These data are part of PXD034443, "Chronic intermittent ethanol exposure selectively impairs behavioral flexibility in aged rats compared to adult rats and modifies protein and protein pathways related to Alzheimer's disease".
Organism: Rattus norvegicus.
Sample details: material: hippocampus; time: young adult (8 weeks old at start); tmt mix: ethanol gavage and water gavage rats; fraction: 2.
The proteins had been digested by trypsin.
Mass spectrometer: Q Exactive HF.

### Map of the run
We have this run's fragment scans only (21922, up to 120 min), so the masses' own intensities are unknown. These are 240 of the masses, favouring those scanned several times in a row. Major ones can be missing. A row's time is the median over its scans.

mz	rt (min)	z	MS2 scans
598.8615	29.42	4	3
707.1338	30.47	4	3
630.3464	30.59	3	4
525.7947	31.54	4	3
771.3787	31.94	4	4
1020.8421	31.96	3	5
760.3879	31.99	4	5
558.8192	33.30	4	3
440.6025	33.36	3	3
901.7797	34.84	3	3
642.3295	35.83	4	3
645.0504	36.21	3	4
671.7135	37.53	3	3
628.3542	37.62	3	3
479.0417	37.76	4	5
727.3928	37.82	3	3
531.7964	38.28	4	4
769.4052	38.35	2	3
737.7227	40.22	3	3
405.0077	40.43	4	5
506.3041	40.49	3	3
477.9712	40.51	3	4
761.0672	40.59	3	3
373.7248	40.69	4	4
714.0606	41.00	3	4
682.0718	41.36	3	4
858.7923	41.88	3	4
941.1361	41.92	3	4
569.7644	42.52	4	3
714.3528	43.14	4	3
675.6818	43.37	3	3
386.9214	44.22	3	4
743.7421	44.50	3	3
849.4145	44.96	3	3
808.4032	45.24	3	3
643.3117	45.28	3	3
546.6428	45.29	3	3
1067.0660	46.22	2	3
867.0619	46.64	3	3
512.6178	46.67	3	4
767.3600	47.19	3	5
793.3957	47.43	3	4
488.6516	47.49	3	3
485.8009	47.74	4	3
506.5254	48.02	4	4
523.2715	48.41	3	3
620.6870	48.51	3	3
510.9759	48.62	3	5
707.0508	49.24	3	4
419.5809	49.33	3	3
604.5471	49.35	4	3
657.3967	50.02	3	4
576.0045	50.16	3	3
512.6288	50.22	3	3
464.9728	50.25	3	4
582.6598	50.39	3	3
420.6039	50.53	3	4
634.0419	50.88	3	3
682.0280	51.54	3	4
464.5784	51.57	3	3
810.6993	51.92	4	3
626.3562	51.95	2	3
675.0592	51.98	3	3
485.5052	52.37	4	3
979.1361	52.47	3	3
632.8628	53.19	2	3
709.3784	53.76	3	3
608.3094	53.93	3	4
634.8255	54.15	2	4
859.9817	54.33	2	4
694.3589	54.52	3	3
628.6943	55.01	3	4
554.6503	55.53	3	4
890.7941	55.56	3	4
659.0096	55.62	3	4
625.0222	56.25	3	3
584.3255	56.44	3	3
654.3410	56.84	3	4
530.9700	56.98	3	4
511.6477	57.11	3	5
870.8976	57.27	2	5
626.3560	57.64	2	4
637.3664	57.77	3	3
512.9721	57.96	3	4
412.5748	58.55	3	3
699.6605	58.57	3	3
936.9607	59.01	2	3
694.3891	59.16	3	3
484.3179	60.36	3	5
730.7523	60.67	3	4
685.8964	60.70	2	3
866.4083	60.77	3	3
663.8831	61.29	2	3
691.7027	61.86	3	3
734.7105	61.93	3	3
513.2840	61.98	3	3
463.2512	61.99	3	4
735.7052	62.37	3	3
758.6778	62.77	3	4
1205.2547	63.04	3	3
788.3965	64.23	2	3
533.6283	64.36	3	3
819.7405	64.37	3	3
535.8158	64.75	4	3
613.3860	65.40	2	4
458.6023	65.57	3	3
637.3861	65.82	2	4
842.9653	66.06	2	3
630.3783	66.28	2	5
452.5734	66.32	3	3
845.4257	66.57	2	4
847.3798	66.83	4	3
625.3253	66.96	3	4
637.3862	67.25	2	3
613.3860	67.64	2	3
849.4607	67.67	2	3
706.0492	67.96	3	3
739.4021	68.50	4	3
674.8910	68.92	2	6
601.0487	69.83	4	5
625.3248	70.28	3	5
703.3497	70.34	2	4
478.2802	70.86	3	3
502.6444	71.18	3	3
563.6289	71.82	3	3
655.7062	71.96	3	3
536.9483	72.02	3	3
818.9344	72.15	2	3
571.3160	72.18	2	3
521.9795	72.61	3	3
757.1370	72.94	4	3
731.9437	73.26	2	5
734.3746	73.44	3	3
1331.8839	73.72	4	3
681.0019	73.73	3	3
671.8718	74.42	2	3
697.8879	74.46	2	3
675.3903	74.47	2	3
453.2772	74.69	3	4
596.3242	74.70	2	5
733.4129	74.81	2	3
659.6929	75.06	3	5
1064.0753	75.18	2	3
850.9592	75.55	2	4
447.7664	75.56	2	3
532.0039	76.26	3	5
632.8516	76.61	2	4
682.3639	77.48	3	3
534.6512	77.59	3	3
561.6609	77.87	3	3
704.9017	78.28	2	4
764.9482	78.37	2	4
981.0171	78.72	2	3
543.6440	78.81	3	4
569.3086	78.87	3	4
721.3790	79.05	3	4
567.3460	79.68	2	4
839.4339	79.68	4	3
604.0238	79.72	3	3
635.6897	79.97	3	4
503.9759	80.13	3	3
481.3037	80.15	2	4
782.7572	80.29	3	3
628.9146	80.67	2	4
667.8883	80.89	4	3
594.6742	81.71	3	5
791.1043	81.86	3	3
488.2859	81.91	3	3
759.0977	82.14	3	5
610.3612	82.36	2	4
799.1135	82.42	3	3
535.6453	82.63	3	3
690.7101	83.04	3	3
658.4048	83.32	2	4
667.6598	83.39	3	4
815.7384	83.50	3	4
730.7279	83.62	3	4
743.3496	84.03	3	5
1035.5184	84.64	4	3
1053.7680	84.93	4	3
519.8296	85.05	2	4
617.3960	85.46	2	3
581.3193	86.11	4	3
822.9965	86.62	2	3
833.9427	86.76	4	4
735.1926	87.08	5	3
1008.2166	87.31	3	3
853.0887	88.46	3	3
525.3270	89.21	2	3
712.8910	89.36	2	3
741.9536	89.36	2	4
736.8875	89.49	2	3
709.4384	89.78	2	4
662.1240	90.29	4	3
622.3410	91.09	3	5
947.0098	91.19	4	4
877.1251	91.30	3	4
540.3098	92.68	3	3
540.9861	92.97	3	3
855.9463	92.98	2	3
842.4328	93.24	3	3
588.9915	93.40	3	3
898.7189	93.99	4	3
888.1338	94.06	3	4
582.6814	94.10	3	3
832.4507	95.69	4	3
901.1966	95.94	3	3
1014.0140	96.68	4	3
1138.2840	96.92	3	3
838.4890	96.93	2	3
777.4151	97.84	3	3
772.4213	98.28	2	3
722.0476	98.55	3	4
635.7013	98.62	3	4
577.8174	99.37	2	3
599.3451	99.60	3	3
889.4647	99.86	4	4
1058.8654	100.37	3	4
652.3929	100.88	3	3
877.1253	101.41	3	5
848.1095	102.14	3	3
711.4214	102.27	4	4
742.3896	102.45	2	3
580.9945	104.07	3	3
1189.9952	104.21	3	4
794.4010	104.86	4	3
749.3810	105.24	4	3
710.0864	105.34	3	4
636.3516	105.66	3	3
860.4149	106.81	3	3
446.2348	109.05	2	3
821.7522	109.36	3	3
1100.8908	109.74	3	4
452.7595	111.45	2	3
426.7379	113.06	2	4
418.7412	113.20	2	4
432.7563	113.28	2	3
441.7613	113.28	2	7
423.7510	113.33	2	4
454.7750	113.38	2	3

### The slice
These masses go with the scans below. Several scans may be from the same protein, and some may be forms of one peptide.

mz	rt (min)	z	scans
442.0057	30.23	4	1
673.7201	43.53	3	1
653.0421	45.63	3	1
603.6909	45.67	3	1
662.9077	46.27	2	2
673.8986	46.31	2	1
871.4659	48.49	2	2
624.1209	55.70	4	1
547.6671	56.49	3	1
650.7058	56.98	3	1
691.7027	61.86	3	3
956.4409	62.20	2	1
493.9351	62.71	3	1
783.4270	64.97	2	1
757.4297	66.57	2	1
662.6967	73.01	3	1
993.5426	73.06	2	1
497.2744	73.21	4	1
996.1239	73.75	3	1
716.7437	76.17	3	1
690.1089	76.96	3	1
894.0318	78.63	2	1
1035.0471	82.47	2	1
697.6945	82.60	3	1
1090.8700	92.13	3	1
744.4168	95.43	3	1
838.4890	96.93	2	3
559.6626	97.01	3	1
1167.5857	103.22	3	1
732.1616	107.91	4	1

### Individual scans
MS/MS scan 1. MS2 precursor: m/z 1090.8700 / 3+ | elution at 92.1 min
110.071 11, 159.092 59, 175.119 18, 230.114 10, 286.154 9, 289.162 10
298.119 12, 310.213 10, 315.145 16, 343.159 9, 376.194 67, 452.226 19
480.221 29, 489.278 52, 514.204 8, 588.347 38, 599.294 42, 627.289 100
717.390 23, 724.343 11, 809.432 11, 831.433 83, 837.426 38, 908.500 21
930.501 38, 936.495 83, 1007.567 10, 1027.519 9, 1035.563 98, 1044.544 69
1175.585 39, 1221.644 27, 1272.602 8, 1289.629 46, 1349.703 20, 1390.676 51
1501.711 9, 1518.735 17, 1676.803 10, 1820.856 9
Annotated peaks:
175.12	y1 +R
289.16	y2 +N
376.19	y3 +S
489.28	y4 +I
588.35	y5 +V
717.39	y6 +E
831.43	y7 +N
930.50	y8 +V
1044.54	y9 +N
1175.59	y10 +M
1289.63	y11 +N
1390.68	y12 +T
1518.74	y13 +Q
1676.80	y15 +GT
1820.86	y17 +GS
343.16	b3 +LND
480.22	b4 +H
627.29	b5 +F
724.34	b6 +P
837.43	b7 +L
936.50	b8 +V
1035.56	b9 +V
1221.64	b10 +W
1349.70	b11 +Q
1027.52	y9-NH3
1272.60	y11-NH3
1501.71	y13-NH3
452.23	a4
599.29	a5
809.43	a7
908.50	a8
1007.57	a9
230.11	int(QT)
286.15	int(VW)
310.21	int(PLV)
315.15	int(WQ)
514.20	int(NDHF)
110.07	H immonium
159.09	W immonium
Top hit: LNDHFPLVVWQTGSGTQTNMNVNEVISNR [99%]

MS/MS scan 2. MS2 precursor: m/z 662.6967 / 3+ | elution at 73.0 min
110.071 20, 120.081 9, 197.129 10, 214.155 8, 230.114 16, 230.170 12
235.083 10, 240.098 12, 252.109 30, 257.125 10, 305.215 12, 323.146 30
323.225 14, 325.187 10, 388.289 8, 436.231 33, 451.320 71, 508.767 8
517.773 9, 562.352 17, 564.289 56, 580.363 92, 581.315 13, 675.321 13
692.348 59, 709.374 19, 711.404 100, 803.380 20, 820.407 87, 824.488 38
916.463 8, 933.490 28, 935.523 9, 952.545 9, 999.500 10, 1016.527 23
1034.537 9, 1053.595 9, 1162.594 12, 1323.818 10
Annotated peaks:
451.32	y1 +K(tmtpro)
580.36	y2 +E
711.40	y3 +M
824.49	y4 +L
952.55	y5 +Q
1053.60	y6 +T
252.11	b2 +NH
323.15	b3 +A
436.23	b4 +L
564.29	b5 +Q
692.35	b6 +Q
820.41	b7 +Q
933.49	b8 +L
1034.54	b9 +T
517.77	b9++
1162.59	b10 +Q
562.35	y2-H2O
935.52	y5-NH3
235.08	b2-NH3
675.32	b6-NH3
803.38	b7-NH3
916.46	b8-NH3
1016.53	b9-H2O
508.77	b9-H2O++
230.11	int(TQ)
257.13	int(QQ)
110.07	H immonium
305.22	tag ion
Top hit: NHALQQQLTQLMEK(tmtpro) [99%]

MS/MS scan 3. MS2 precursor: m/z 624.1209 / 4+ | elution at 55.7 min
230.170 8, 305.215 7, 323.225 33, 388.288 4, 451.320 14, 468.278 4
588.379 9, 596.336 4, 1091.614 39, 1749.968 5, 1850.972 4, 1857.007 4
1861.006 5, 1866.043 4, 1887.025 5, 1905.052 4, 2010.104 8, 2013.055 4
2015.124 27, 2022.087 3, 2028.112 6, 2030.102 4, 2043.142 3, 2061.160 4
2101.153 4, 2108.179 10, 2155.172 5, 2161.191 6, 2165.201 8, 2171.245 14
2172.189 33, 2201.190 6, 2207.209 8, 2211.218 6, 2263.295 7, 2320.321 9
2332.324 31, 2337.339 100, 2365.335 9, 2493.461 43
Annotated peaks:
451.32	y1 +K(tmtpro)
588.38	y2 +H
323.23	b3++ +(tmtpro)-ARL
1749.97	b12
2043.14	b14 +RH
2493.46	prec
305.22	tag ion
Top hit: (tmtpro)-ARLDLLFETWISRHK(tmtpro) [35%]

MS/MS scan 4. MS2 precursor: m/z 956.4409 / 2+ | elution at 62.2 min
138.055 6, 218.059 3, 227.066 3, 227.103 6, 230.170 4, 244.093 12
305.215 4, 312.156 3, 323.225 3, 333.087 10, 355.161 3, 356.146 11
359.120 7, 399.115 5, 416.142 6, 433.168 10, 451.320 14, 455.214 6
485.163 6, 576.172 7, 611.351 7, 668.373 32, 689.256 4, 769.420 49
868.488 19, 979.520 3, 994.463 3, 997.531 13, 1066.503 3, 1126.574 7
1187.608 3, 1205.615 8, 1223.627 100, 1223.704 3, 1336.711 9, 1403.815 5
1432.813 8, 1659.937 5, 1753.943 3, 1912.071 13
Annotated peaks:
451.32	y1 +K(tmtpro)
611.35	y2 +C(cam)
668.37	y3 +G
769.42	y4 +T
868.49	y5 +V
997.53	y6 +E
1126.57	y7 +E
1223.63	y8 +P
1336.71	y9 +L
244.09	b2 +DQ
359.12	b3 +D
416.14	b4 +G
576.17	b5 +C(cam)
689.26	b6 +L
979.52	y6-H2O
1205.62	y8-H2O
227.07	b2-NH3
399.12	b4-NH3
218.06	int(GC(cam))
227.10	int(PE)
333.09	int(DGC(cam))
356.15	int(PEE)
455.21	int(PEEV)
305.22	tag ion
Top hit: DQDGC(cam)LPEEVTGC(cam)K(tmtpro) [99%]

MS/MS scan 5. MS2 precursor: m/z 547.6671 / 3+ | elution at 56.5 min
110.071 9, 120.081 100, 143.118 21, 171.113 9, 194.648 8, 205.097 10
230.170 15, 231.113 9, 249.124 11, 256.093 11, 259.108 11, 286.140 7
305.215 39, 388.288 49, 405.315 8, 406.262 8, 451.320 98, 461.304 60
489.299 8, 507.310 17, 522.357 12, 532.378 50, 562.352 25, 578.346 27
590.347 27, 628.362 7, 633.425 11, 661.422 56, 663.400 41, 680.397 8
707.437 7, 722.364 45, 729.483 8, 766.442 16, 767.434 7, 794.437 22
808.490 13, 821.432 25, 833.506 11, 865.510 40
Annotated peaks:
451.32	y1 +K(tmtpro)
663.40	y3 +DP
833.51	y5 +GI
532.38	b2 +VK(tmtpro)
661.42	b3 +E
808.49	b4 +F
865.51	b5 +G
633.43	a3
143.12	int(GI-CO)
171.11	int(GI)
205.10	int(FG)
286.14	int(GID)
562.35	int(K(tmtpro)E)
766.44	int(K(tmtpro)EFG)
120.08	F immonium
305.22	tag ion
Top hit: VK(tmtpro)EFGIDPK(tmtpro) [99%]

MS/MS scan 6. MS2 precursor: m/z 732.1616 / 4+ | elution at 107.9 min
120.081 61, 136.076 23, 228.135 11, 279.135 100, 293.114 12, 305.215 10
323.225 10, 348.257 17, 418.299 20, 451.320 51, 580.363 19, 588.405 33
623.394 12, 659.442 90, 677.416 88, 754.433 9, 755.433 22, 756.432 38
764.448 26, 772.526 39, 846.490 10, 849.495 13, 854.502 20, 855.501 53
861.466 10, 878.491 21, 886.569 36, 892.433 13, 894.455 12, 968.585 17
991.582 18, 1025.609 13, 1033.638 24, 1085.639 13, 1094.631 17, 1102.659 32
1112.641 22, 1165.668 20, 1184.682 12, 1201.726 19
Annotated peaks:
451.32	y1 +K(tmtpro)
580.36	y2 +E
677.42	y3 +P
764.45	y4 +S
878.49	y5 +N
991.58	y6 +L
418.30	b1 +(tmtpro)-L
588.41	b3 +GL
659.44	b4 +A
772.53	b5 +L
886.57	b6 +N
1033.64	b7 +F
861.47	y5-NH3
1102.66	b8-H2O
1201.73	b9-H2O
228.14	int(LN)
293.11	int(YE)
120.08	F immonium
136.08	Y immonium
305.22	tag ion
Top hit: (tmtpro)-LGLALNFSVFYYEILNSPEK(tmtpro) [99%]

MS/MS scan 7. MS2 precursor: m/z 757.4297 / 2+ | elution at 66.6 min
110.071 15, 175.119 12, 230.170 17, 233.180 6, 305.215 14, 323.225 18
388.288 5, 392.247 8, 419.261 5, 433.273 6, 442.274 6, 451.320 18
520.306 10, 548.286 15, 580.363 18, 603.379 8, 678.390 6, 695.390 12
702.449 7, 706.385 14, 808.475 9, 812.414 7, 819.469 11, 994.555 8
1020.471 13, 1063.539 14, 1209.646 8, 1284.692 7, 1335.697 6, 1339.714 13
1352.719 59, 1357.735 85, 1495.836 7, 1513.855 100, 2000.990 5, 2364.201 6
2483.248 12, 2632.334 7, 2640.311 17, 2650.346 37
Annotated peaks:
451.32	y1 +K(tmtpro)
812.41	y4 +MDD
419.26	b1 +(tmtpro)-N
603.38	b3 +LA
702.45	b4 +V
1063.54	b7 +MDD
1513.86	prec
305.22	tag ion
Top hit: (tmtpro)-NLAVMDDK(tmtpro) [90%]

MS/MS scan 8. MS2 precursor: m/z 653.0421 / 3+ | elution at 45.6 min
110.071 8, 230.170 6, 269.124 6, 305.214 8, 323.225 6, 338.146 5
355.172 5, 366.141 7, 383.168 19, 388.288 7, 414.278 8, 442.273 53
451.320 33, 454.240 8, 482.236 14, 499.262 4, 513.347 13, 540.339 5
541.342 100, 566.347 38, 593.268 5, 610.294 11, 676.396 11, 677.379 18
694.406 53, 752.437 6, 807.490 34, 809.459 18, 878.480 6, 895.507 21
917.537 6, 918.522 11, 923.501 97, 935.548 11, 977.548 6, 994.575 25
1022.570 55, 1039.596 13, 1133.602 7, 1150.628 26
Annotated peaks:
451.32	y1 +K(tmtpro)
566.35	y2 +N(deam)
694.41	y3 +Q
807.49	y4 +I
935.55	y5 +Q
442.27	b1 +(tmtpro)-H
541.34	b2 +V
752.44	b5 +PGG
809.46	b6 +G
923.50	b7 +N
1022.57	b8 +V
1150.63	b9 +Q
676.40	y3-H2O
677.38	y3-NH3
918.52	y5-NH3
1133.60	b9-NH3
414.28	a1
513.35	a2
895.51	a7
994.58	a8
269.12	int(PGGG)
383.17	int(PGGGN)
482.24	int(PGGGNV)
110.07	H immonium
305.21	tag ion
Top hit: (tmtpro)-HVPGGGNVQIQN(deam)K(tmtpro) [99%]

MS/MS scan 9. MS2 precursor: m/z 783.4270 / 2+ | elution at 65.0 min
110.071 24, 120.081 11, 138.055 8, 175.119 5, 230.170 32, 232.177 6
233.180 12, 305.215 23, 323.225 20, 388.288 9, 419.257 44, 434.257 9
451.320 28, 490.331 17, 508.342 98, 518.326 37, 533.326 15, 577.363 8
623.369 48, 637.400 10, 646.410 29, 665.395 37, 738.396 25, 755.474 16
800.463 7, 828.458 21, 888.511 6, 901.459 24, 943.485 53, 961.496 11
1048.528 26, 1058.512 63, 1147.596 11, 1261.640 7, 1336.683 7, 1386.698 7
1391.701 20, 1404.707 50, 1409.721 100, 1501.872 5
Annotated peaks:
451.32	y1 +K(tmtpro)
508.34	y2 +G
623.37	y3 +N(deam)
738.40	y4 +D
901.46	y5 +Y
1048.53	y6 +F
1147.60	y7 +V
419.26	b1 +(tmtpro)-N
518.33	b2 +V
665.40	b3 +F
828.46	b4 +Y
943.49	b5 +D
1058.51	b6 +N(deam)
490.33	a2
637.40	a3
800.46	a4
120.08	F immonium
305.22	tag ion
Top hit: (tmtpro)-NVFYDN(deam)GK(tmtpro) [99%]

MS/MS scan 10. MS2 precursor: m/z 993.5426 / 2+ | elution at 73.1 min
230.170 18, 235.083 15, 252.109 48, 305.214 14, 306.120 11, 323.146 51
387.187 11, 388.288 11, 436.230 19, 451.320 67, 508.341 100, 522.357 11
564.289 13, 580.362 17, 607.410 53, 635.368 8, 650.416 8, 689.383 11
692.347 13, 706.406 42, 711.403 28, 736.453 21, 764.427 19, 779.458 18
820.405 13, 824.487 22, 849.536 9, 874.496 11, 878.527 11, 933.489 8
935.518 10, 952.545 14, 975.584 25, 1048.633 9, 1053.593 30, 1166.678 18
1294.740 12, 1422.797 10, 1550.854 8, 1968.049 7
The same neutral mass as scan 2, in a different charge state and at about the same time. Recurring here: that scan's b7, b8, y1, y2, y3, y4, y5 and y6.
Annotated peaks:
451.32	y1 +K(tmtpro)
580.36	y2 +E
711.40	y3 +M
824.49	y4 +L
952.55	y5 +Q
1053.59	y6 +T
1166.68	y7 +L
1294.74	y8 +Q
1422.80	y9 +Q
1550.85	y10 +Q
252.11	b2 +NH
323.15	b3 +A
436.23	b4 +L
564.29	b5 +Q
692.35	b6 +Q
820.41	b7 +Q
933.49	b8 +L
935.52	y5-NH3
235.08	b2-NH3
306.12	b3-NH3
305.21	tag ion
Top hit: NHALQQQLTQLMEK(tmtpro) [99%]

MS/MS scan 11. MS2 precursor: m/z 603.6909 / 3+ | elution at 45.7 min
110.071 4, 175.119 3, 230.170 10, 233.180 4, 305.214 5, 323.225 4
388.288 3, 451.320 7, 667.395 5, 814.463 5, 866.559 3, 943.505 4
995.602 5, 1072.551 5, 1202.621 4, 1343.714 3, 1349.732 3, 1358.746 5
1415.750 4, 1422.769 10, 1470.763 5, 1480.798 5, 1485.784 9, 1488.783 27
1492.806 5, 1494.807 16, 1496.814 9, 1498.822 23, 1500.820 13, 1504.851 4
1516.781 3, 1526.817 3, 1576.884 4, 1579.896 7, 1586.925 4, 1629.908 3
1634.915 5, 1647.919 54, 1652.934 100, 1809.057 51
Annotated peaks:
451.32	y1 +K(tmtpro)
667.40	y3 +SE
814.46	y4 +F
943.51	y5 +E
1072.55	y6 +E
866.56	b2 +(tmtpro)-K(tmtpro)E
995.60	b3 +E
1358.75	b6 +FSE
1809.06	prec
305.21	tag ion
Top hit: (tmtpro)-K(tmtpro)EEFSEK(tmtpro) [90%]

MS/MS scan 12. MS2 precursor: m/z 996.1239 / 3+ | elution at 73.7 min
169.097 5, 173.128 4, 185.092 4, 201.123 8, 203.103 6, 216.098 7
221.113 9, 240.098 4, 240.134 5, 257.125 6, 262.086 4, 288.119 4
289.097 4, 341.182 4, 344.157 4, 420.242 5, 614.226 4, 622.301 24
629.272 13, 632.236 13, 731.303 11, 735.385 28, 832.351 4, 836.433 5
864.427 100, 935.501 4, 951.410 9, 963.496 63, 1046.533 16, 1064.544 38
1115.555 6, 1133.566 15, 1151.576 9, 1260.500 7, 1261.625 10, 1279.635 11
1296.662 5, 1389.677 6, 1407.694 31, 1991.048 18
Annotated peaks:
221.11	y2 +TT
951.41	y9
420.24	b1 +(tmtpro)-D
622.30	b3 +SD
735.39	b4 +L
864.43	b5 +E
963.50	b6 +V
1064.54	b7 +T
1151.58	b8 +S
1279.64	b9 +Q
1407.69	b10 +Q
203.10	y2-H2O
1046.53	b7-H2O
1133.57	b8-H2O
1261.63	b9-H2O
1389.68	b10-H2O
836.43	a5
935.50	a6
169.10	int(PA)
173.13	int(VT-CO)
185.09	int(PS)
201.12	int(VT)
216.10	int(SQ)
240.13	int(PAA)
257.13	int(QQ)
262.09	int(TC(cam))
288.12	int(TGE)
289.10	int(C(cam)Q)
341.18	int(PAAT)
344.16	int(SQQ)
629.27	int(PAATC(cam)Q)
632.24	int(PSC(cam)TGE)
Top hit: (tmtpro)-DSDLEVTSQQPAATC(cam)QPSC(cam)TGEVTT [90%]

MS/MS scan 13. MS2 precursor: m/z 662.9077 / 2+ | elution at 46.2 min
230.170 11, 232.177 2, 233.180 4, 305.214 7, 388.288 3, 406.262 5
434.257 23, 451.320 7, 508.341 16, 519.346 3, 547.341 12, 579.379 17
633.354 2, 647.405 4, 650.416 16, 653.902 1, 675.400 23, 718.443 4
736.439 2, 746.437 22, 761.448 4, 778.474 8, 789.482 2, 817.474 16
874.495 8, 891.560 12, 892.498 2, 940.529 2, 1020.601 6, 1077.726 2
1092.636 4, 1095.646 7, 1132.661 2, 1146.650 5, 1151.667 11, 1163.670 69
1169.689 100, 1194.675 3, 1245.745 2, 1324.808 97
Annotated peaks:
451.32	y1 +K(tmtpro)
508.34	y2 +G
579.38	y3 +A
650.42	y4 +A
778.47	y5 +Q
891.56	y6 +L
434.26	b1 +(tmtpro)-E
547.34	b2 +L
675.40	b3 +Q
746.44	b4 +A
817.47	b5 +A
874.50	b6 +G
761.45	y5-NH3
406.26	a1
519.35	a2
647.41	a3
718.44	a4
789.48	a5
653.90	prec-H2O++
1324.81	prec
305.21	tag ion
Top hit: (tmtpro)-ELQAAGK(tmtpro) [99%]

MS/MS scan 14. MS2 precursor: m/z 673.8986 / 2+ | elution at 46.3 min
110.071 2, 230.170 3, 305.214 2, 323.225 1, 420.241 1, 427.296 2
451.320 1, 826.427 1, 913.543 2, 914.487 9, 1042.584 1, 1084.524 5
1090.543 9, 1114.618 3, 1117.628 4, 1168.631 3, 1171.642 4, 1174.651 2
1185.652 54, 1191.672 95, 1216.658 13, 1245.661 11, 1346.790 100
Annotated peaks:
451.32	y1 +K(tmtpro)
1346.79	prec
305.21	tag ion
Top hit: (tmtpro)-ELQAAGK(tmtpro) plus a sodium ion in place of a proton (+21.982 Da), site not determined [30%]

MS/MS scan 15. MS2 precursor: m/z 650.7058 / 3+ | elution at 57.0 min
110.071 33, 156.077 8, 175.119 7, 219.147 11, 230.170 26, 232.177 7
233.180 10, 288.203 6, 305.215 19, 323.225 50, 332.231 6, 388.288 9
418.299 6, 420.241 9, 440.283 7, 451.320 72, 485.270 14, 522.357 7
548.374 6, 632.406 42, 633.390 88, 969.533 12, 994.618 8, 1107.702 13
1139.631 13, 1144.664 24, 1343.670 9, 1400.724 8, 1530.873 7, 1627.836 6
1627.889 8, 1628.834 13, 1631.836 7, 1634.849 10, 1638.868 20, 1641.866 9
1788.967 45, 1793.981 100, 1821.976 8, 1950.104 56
Annotated peaks: none
Top hit: no reliable match

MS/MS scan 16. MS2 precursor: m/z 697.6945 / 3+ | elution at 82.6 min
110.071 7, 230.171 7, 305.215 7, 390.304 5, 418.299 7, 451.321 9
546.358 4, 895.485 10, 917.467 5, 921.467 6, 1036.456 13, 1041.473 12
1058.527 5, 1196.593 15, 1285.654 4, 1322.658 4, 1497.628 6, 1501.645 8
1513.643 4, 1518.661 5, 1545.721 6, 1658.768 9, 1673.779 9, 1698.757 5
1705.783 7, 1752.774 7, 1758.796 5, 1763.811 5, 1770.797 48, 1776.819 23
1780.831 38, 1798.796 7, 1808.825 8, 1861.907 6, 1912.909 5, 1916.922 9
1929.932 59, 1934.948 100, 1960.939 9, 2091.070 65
Annotated peaks:
451.32	y1 +K(tmtpro)
1196.59	y7
1545.72	y10 +AYD
1673.78	y11 +Q
418.30	b1 +(tmtpro)-I
546.36	b2 +Q
895.49	b5 +AYD
1322.66	b8 +YLE(na)
390.30	a1
2091.07	prec
305.22	tag ion
Top hit: (tmtpro)-IQAYDYLEC(cam)SAK(tmtpro) with a sodium ion in place of a proton (+21.982 Da) (unlocalised) [40%]

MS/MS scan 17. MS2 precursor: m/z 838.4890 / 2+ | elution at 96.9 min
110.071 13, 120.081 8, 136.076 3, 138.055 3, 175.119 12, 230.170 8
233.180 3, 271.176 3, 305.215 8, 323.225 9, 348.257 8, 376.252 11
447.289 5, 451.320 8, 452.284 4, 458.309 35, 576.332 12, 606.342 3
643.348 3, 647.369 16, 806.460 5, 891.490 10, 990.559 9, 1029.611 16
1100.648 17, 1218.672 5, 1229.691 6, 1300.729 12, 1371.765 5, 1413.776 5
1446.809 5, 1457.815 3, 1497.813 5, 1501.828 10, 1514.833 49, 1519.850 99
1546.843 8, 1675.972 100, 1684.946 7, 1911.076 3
Annotated peaks:
175.12	y1 +R
458.31	y4 +AVI
1029.61	y9
1100.65	y10 +A
1229.69	y11 +E
1300.73	y12 +A
376.25	b1 +(tmtpro)-A
447.29	b2 +A
576.33	b3 +E
647.37	b4 +A
891.49	b6 +PF
990.56	b7 +V
1218.67	b9 +ID
271.18	y2-NH3
606.34	y11-H2O++
348.26	a1
1675.97	prec
643.35	int(PFVIDA)
120.08	F immonium
305.22	tag ion
Top hit: (tmtpro)-AAEAPFVIDAVIR [99%]

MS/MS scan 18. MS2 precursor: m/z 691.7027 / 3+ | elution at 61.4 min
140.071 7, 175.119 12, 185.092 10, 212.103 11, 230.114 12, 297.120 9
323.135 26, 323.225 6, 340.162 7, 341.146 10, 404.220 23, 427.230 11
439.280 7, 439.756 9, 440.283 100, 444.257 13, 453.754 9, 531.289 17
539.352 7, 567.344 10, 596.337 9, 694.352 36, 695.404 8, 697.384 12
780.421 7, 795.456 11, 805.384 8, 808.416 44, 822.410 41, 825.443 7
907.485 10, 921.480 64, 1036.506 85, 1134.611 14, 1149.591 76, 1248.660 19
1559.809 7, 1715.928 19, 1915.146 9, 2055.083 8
Annotated peaks:
175.12	y1 +R
444.26	y4 +PTA
531.29	y5 +S
694.35	y6 +Y
822.41	y7 +Q
921.48	y8 +V
1036.51	y9 +D
1149.59	y10 +L
1248.66	y11 +V
825.44	b4
427.23	y4-NH3
805.38	y7-NH3
808.42	b4-NH3
907.49	b5-NH3
1134.61	b7-H2O
185.09	int(SP)
212.10	int(TQ-H2O)
230.11	int(TQ)
Top hit: (tmtpro)-QTQYVLDVQYSPTAR [95%]

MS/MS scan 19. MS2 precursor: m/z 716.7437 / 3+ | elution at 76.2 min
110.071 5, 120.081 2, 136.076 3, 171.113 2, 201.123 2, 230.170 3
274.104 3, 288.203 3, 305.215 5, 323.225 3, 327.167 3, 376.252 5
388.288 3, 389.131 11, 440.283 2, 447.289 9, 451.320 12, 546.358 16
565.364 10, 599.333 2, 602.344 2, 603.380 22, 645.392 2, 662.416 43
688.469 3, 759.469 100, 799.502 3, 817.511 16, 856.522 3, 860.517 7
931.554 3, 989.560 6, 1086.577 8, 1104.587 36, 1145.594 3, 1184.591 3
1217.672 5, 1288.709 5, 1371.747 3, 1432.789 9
Annotated peaks:
451.32	y1 +K(tmtpro)
565.36	y2 +N
662.42	y3 +P
759.47	y4 +P
860.52	y5 +T
931.55	y6 +A
376.25	b1 +(tmtpro)-A
447.29	b2 +A
546.36	b3 +V
603.38	b4 +G
817.51	b6 +LT
989.56	b8 +GN(deam)
1104.59	b9 +D
1217.67	b10 +I
1288.71	b11 +A
645.39	y3-NH3
799.50	b6-H2O
856.52	b7-H2O
1086.58	b9-H2O
1371.75	b12-H2O
171.11	int(AV)
274.10	int(TGN(deam))
389.13	int(TGN(deam)D)
305.22	tag ion
Top hit: (tmtpro)-AAVGLTGN(deam)DIATPPNK(tmtpro) [99%]

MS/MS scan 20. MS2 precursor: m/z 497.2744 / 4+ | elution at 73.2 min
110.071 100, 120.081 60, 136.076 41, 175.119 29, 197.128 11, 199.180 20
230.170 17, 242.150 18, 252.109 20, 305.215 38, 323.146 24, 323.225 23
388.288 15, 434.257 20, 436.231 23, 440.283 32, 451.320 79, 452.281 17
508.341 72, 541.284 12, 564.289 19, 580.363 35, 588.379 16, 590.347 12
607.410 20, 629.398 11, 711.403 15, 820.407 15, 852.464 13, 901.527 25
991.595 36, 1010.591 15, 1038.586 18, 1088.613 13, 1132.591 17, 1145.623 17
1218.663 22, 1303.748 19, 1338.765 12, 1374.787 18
The same neutral mass as scan 2, at another charge and at about the same time. The peaks in common include scan 2's b2, b3, b4, b5, b7, y1, y2 and y3.
Annotated peaks:
451.32	y1 +K(tmtpro)
580.36	y2 +E
711.40	y3 +M
252.11	b2 +NH
323.15	b3 +A
436.23	b4 +L
564.29	b5 +Q
820.41	b7 +QQ
110.07	H immonium
305.22	tag ion
Top hit: NHALQQQLTQLMEK(tmtpro) [99%]

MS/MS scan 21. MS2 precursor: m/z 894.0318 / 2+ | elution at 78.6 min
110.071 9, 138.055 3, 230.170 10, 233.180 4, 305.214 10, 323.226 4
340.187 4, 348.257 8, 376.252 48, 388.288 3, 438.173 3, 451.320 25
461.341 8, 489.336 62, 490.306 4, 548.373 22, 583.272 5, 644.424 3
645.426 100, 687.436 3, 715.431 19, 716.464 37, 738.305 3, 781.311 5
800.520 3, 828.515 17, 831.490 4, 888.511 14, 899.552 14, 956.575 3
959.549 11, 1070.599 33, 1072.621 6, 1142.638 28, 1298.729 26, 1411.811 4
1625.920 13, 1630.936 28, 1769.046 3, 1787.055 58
Annotated peaks:
451.32	y1 +K(tmtpro)
548.37	y2 +P
645.43	y3 +P
716.46	y4 +A
831.49	y5 +D
888.51	y6 +G
959.55	y7 +A
1298.73	y10 +PEL
1411.81	y11 +L
376.25	b1 +(tmtpro)-A
489.34	b2 +L
715.43	b4 +PE
828.52	b5 +L
899.55	b6 +A
956.58	b7 +G
1142.64	b9 +DA
348.26	a1
461.34	a2
687.44	a4
800.52	a5
1787.06	prec
340.19	int(LPE)
583.27	int(PELAGD)
305.21	tag ion
Top hit: (tmtpro)-ALPELAGDAPPK(tmtpro) [99%]

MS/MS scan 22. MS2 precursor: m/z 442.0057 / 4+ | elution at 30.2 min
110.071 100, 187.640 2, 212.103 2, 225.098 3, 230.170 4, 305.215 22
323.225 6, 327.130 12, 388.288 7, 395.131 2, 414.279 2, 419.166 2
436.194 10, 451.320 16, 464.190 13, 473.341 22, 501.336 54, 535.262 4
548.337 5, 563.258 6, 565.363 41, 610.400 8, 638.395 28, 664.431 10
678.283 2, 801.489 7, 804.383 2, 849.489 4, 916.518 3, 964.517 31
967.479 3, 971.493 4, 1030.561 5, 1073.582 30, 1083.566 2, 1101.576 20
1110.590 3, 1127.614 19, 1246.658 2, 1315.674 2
Annotated peaks:
451.32	y1 +K(tmtpro)
565.36	y2 +N
664.43	y3 +V
801.49	y4 +H
916.52	y5 +D
1030.56	y6 +N
1127.61	y7 +P
501.34	b2 +(tmtpro)-PV
638.40	b3 +H
849.49	b5 +PN
964.52	b6 +D
1101.58	b7 +H
548.34	y2-NH3
1110.59	y7-NH3
1246.66	y8-H2O
1083.57	b7-H2O
473.34	a2
610.40	a3
1073.58	a7
212.10	int(PN)
327.13	int(PND)
464.19	int(HPND)
563.26	int(PNDHV)
110.07	H immonium
305.22	tag ion
Top hit: (tmtpro)-PVHPNDHVNK(tmtpro) [99%]

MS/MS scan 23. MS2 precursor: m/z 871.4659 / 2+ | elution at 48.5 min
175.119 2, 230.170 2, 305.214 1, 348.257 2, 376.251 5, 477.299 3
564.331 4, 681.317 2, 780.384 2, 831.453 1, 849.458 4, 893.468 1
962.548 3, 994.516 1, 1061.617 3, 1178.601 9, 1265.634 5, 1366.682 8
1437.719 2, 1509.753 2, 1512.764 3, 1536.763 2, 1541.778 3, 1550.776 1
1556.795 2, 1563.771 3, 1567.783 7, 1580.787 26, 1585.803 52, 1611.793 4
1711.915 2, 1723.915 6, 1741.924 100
Annotated peaks:
175.12	y1 +R
681.32	y7
780.38	y8 +V
893.47	y9 +L
994.52	y10 +T
1178.60	y12 +PS
1265.63	y13 +S
1366.68	y14 +T
376.25	b1 +(tmtpro)-A
477.30	b2 +T
564.33	b3 +S
849.46	b6 +PST
962.55	b7 +L
1061.62	b8 +V
831.45	b6-H2O
348.26	a1
1741.92	prec
305.21	tag ion
Top hit: (tmtpro)-ATSPSTLVSTGSSSR [99%]

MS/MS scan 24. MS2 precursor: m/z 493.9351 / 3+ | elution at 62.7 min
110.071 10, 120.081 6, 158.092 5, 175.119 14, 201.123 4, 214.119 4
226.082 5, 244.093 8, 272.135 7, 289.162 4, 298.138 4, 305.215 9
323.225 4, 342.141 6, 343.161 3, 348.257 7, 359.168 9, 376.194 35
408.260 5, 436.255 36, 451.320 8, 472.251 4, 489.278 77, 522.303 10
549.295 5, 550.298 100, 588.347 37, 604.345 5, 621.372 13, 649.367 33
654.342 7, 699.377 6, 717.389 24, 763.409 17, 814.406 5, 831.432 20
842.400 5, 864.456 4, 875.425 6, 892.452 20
Against scan 1, this peptide measures about 1790.80 Da lighter. Shared peaks include scan 1's y1, y2, y3, y4, y5, y6 and y7.
Annotated peaks:
175.12	y1 +R
289.16	y2 +N
376.19	y3 +S
489.28	y4 +I
588.35	y5 +V
717.39	y6 +E
831.43	y7 +N
436.26	b1 +(tmtpro)-M
550.30	b2 +N
649.37	b3 +V
763.41	b4 +N
892.45	b5 +E
158.09	y1-NH3
272.14	y2-NH3
359.17	y3-NH3
472.25	y4-NH3
699.38	y6-H2O
814.41	y7-NH3
875.43	b5-NH3
408.26	a1
522.30	a2
621.37	a3
864.46	a5
201.12	int(IS)
214.12	int(NV)
226.08	int(NE-H2O)
244.09	int(NE)
343.16	int(VNE)
305.22	tag ion
Top hit: (tmtpro)-MNVNEVISNR [99%]

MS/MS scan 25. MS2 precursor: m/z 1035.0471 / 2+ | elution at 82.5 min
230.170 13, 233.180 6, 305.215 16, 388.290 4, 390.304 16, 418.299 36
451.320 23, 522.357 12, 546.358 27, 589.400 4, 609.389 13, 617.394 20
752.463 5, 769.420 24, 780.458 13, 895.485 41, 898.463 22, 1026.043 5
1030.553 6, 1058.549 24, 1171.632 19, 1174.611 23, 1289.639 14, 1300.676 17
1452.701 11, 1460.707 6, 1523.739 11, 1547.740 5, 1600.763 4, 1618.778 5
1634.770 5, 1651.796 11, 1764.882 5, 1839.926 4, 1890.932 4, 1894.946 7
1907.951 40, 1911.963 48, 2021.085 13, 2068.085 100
Annotated peaks:
451.32	y1 +K(tmtpro)
522.36	y2 +A
609.39	y3 +S
769.42	y4 +C(cam)
898.46	y5 +E
1174.61	y7 +YL
1289.64	y8 +D
1452.70	y9 +Y
1523.74	y10 +A
1651.80	y11 +Q
418.30	b1 +(tmtpro)-I
546.36	b2 +Q
617.39	b3 +A
780.46	b4 +Y
895.49	b5 +D
1058.55	b6 +Y
1171.63	b7 +L
1300.68	b8 +E
1460.71	b9 +C(cam)
1547.74	b10 +S
1618.78	b11 +A
1634.77	y11-NH3
1600.76	b11-H2O
390.30	a1
589.40	a3
752.46	a4
1030.55	a6
1026.04	prec-H2O++
305.22	tag ion
Top hit: (tmtpro)-IQAYDYLEC(cam)SAK(tmtpro) [99%]

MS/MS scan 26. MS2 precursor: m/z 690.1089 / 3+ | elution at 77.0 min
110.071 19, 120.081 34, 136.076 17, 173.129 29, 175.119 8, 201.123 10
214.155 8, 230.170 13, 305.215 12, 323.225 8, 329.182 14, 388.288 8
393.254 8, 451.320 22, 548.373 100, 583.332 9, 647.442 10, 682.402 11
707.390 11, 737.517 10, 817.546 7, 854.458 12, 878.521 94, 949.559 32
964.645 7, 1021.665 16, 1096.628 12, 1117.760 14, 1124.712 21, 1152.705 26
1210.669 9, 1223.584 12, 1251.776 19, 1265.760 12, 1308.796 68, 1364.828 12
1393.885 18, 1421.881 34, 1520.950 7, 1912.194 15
Annotated peaks:
451.32	y1 +K(tmtpro)
548.37	y2 +P
647.44	y3 +V
817.55	y5 +GL
737.52	b1 +(tmtpro)-K(tmtpro)
964.65	b3 +IN
1021.67	b4 +G
1152.71	b5 +M
1251.78	b6 +V
1308.80	b7 +G
1421.88	b8 +L
1520.95	b9 +V
1124.71	a5
1393.89	a8
305.22	tag ion
Top hit: (tmtpro)-K(tmtpro)INGMVGLVPK(tmtpro) [99%]

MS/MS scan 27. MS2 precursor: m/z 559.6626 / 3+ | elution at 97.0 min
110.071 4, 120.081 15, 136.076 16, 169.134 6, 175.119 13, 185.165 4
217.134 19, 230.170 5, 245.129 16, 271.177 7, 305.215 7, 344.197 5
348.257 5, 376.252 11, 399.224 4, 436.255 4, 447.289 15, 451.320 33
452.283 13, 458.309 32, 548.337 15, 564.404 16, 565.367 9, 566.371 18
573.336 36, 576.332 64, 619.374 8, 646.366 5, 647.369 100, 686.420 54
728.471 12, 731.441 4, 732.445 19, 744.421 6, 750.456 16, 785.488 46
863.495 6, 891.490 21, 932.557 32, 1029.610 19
Annotated peaks:
175.12	y1 +R
458.31	y4 +AVI
573.34	y5 +D
686.42	y6 +I
785.49	y7 +V
932.56	y8 +F
1029.61	y9 +P
376.25	b1 +(tmtpro)-A
447.29	b2 +A
576.33	b3 +E
647.37	b4 +A
744.42	b5 +P
891.49	b6 +F
271.18	y2-NH3
348.26	a1
548.34	a3
619.37	a4
863.50	a6
217.13	int(PF-CO)
245.13	int(PF)
344.20	int(PFV)
399.22	int(VIDA)
120.08	F immonium
305.22	tag ion
Top hit: (tmtpro)-AAEAPFVIDAVIR with an M+1 precursor [99%]

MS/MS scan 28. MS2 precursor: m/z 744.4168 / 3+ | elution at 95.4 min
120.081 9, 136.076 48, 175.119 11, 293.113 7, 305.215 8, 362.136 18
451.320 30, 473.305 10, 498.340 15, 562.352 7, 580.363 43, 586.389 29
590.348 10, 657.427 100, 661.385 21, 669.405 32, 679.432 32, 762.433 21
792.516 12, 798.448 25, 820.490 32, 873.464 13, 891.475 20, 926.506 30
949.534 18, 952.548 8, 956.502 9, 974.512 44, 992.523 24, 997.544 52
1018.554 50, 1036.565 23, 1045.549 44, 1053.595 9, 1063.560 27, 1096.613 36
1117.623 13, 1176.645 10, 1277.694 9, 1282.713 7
Annotated peaks:
175.12	y1 +R
498.34	y4 +PIL
669.41	y6 +GN
798.45	y7 +E
926.51	y8 +Q
997.54	y9 +A
1096.61	y10 +V
1282.71	y12 +SV
473.31	b2 +(tmtpro)-PA
586.39	b3 +L
657.43	b4 +A
820.49	b5 +Y
949.53	b6 +E
1036.57	b7 +S
1018.55	b7-H2O
1117.62	b8-H2O
293.11	int(YE)
136.08	Y immonium
305.22	tag ion
Top hit: (tmtpro)-PALAYESVVAQEGNPILR [99%]

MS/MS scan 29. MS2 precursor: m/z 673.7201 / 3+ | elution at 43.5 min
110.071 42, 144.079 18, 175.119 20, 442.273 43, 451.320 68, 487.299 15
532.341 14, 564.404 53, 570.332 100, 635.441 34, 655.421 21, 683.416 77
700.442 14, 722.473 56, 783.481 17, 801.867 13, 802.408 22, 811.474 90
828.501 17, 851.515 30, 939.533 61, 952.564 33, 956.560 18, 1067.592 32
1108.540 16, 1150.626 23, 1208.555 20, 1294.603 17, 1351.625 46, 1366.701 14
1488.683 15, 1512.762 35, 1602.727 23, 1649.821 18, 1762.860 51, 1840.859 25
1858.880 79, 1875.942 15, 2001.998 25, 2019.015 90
Annotated peaks:
451.32	y1 +K(tmtpro)
564.40	y2 +L
635.44	y3 +A
722.47	y4 +S
851.52	y5 +E
952.56	y6 +T
442.27	b1 +(tmtpro)-H
570.33	b2 +Q
683.42	b3 +L
811.47	b4 +Q
939.53	b5 +Q
1067.59	b6 +Q
1150.63	b7-H2O
1366.70	b9-H2O
655.42	a3
783.48	a4
110.07	H immonium
Top hit: (tmtpro)-HQLQQQTESALK(tmtpro) [99%]

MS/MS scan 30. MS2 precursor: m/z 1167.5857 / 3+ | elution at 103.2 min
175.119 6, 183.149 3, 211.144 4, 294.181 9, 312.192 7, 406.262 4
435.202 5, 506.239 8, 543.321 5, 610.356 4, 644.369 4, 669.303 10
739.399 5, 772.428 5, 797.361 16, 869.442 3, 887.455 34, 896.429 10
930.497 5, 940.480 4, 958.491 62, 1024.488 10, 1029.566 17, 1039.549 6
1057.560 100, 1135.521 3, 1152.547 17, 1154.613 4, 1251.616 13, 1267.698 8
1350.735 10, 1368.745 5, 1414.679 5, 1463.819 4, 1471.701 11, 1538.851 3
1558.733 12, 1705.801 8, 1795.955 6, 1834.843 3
Annotated peaks:
175.12	y1 +R
435.20	y3 +ME
506.24	y4 +A
669.30	y5 +Y
797.36	y6 +Q
896.43	y7 +V
1024.49	y8 +Q
1152.55	y9 +Q
1251.62	y10 +V
1414.68	y11 +Y
1471.70	y12 +G
1558.73	y13 +S
1705.80	y14 +F
1834.84	y15 +E
406.26	b1 +(tmtpro)-T
543.32	b2 +H
644.37	b3 +T
772.43	b4 +Q
887.46	b5 +D
958.49	b6 +A
1057.56	b7 +V
1154.61	b8 +P
1267.70	b9 +L
1368.75	b10 +T
1538.85	b12 +LG
1795.96	b14 +QE
1135.52	y9-NH3
869.44	b5-H2O
940.48	b6-H2O
1039.55	b7-H2O
1350.74	b10-H2O
1463.82	b11-H2O
930.50	a6
1029.57	a7
183.15	int(PL-CO)
211.14	int(PL)
294.18	int(PLT-H2O)
312.19	int(PLT)
610.36	int(PLTLGQ)
Top hit: (tmtpro)-THTQDAVPLTLGQEFSGYVQQVQYAMER [99%]

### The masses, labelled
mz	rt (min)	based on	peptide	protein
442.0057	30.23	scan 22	(tmtpro)-PVHPNDHVNK(tmtpro)	Fh
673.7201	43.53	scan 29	(tmtpro)-HQLQQQTESALK(tmtpro)	Eea1
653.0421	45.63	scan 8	(tmtpro)-HVPGGGNVQIQN(deam)K(tmtpro)	a variant or close relative of Map4
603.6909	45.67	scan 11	(tmtpro)-K(tmtpro)EEFSEK(tmtpro)	Eea1
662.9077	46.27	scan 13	(tmtpro)-ELQAAGK(tmtpro)	Gpi
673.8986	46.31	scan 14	(tmtpro)-ELQAAGK(tmtpro) + a sodium ion in place of a proton (+21.982 Da) (site open) (only a guess)	Gpi, if the peptide is right
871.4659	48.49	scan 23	(tmtpro)-ATSPSTLVSTGSSSR	Map4
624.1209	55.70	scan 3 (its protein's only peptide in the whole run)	(tmtpro)-ARLDLLFETWISRHK(tmtpro) (only a guess)	Lfng, if the peptide is right (rests on one peptide)
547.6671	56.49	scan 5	VK(tmtpro)EFGIDPK(tmtpro)	Gpi
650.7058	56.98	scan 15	no label	-
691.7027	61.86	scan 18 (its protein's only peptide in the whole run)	(tmtpro)-QTQYVLDVQYSPTAR	Cadm4 (rests on one peptide)
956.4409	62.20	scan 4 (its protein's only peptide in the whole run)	DQDGC(cam)LPEEVTGC(cam)K(tmtpro)	Acbd6 (rests on one peptide)
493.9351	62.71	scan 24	(tmtpro)-MNVNEVISNR	Fh
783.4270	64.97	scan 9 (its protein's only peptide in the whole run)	(tmtpro)-NVFYDN(deam)GK(tmtpro)	Ksr1 (rests on one peptide)
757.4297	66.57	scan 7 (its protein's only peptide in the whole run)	(tmtpro)-NLAVMDDK(tmtpro)	Spta1 (rests on one peptide)
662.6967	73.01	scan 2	NHALQQQLTQLMEK(tmtpro)	Eea1
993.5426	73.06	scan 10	NHALQQQLTQLMEK(tmtpro)	Eea1
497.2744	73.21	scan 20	NHALQQQLTQLMEK(tmtpro)	Eea1
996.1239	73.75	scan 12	(tmtpro)-DSDLEVTSQQPAATC(cam)QPSC(cam)TGEVTT	C2cd5
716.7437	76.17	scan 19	(tmtpro)-AAVGLTGN(deam)DIATPPNK(tmtpro)	Map4
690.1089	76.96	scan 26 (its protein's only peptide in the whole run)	(tmtpro)-K(tmtpro)INGMVGLVPK(tmtpro)	Nck1 (rests on one peptide)
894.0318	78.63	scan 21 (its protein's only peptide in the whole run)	(tmtpro)-ALPELAGDAPPK(tmtpro)	Vps37c (rests on one peptide)
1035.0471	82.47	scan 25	(tmtpro)-IQAYDYLEC(cam)SAK(tmtpro)	Rhob
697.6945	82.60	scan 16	(tmtpro)-IQAYDYLEC(cam)SAK(tmtpro) with a sodium ion in place of a proton (+21.982 Da) (unlocalised) (only a guess)	Rhob, if the peptide is right
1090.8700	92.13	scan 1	LNDHFPLVVWQTGSGTQTNMNVNEVISNR	Fh
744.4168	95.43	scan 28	(tmtpro)-PALAYESVVAQEGNPILR	Plxna1
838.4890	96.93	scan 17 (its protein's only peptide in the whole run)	(tmtpro)-AAEAPFVIDAVIR	Tmem231 (rests on one peptide)
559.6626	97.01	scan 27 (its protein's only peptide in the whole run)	(tmtpro)-AAEAPFVIDAVIR with an M+1 precursor	Tmem231 (rests on one peptide)
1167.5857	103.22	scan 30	(tmtpro)-THTQDAVPLTLGQEFSGYVQQVQYAMER	Fh
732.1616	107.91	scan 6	(tmtpro)-LGLALNFSVFYYEILNSPEK(tmtpro)	Ywhaz (or a close relative)

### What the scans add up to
- Scans 1, 22, 24 and 30: 4 peptides of Fumarate hydratase, mitochondrial (Fh, P14408). These scans cover residues 129-157, 171-180 and 231-258 of its 507 residues.
- Scans 2, 10, 11, 20 and 29: 3 peptides of Early endosome antigen 1 (Eea1, A0A8I6AIN6). These scans cover residues 717-730, 1046-1057 and 1355-1361 of its 1558 residues.
- Scans 5 and 13: 2 peptides of Glucose-6-phosphate isomerase (Gpi, Q6P6V0). These scans cover residues 253-261 and 448-454 of its 558 residues. Scan 14 may belong here too.
- Scans 8, 19 and 23: 3 peptides of Microtubule-associated protein 4 (Map4, Q5M7W5) or of its close relatives.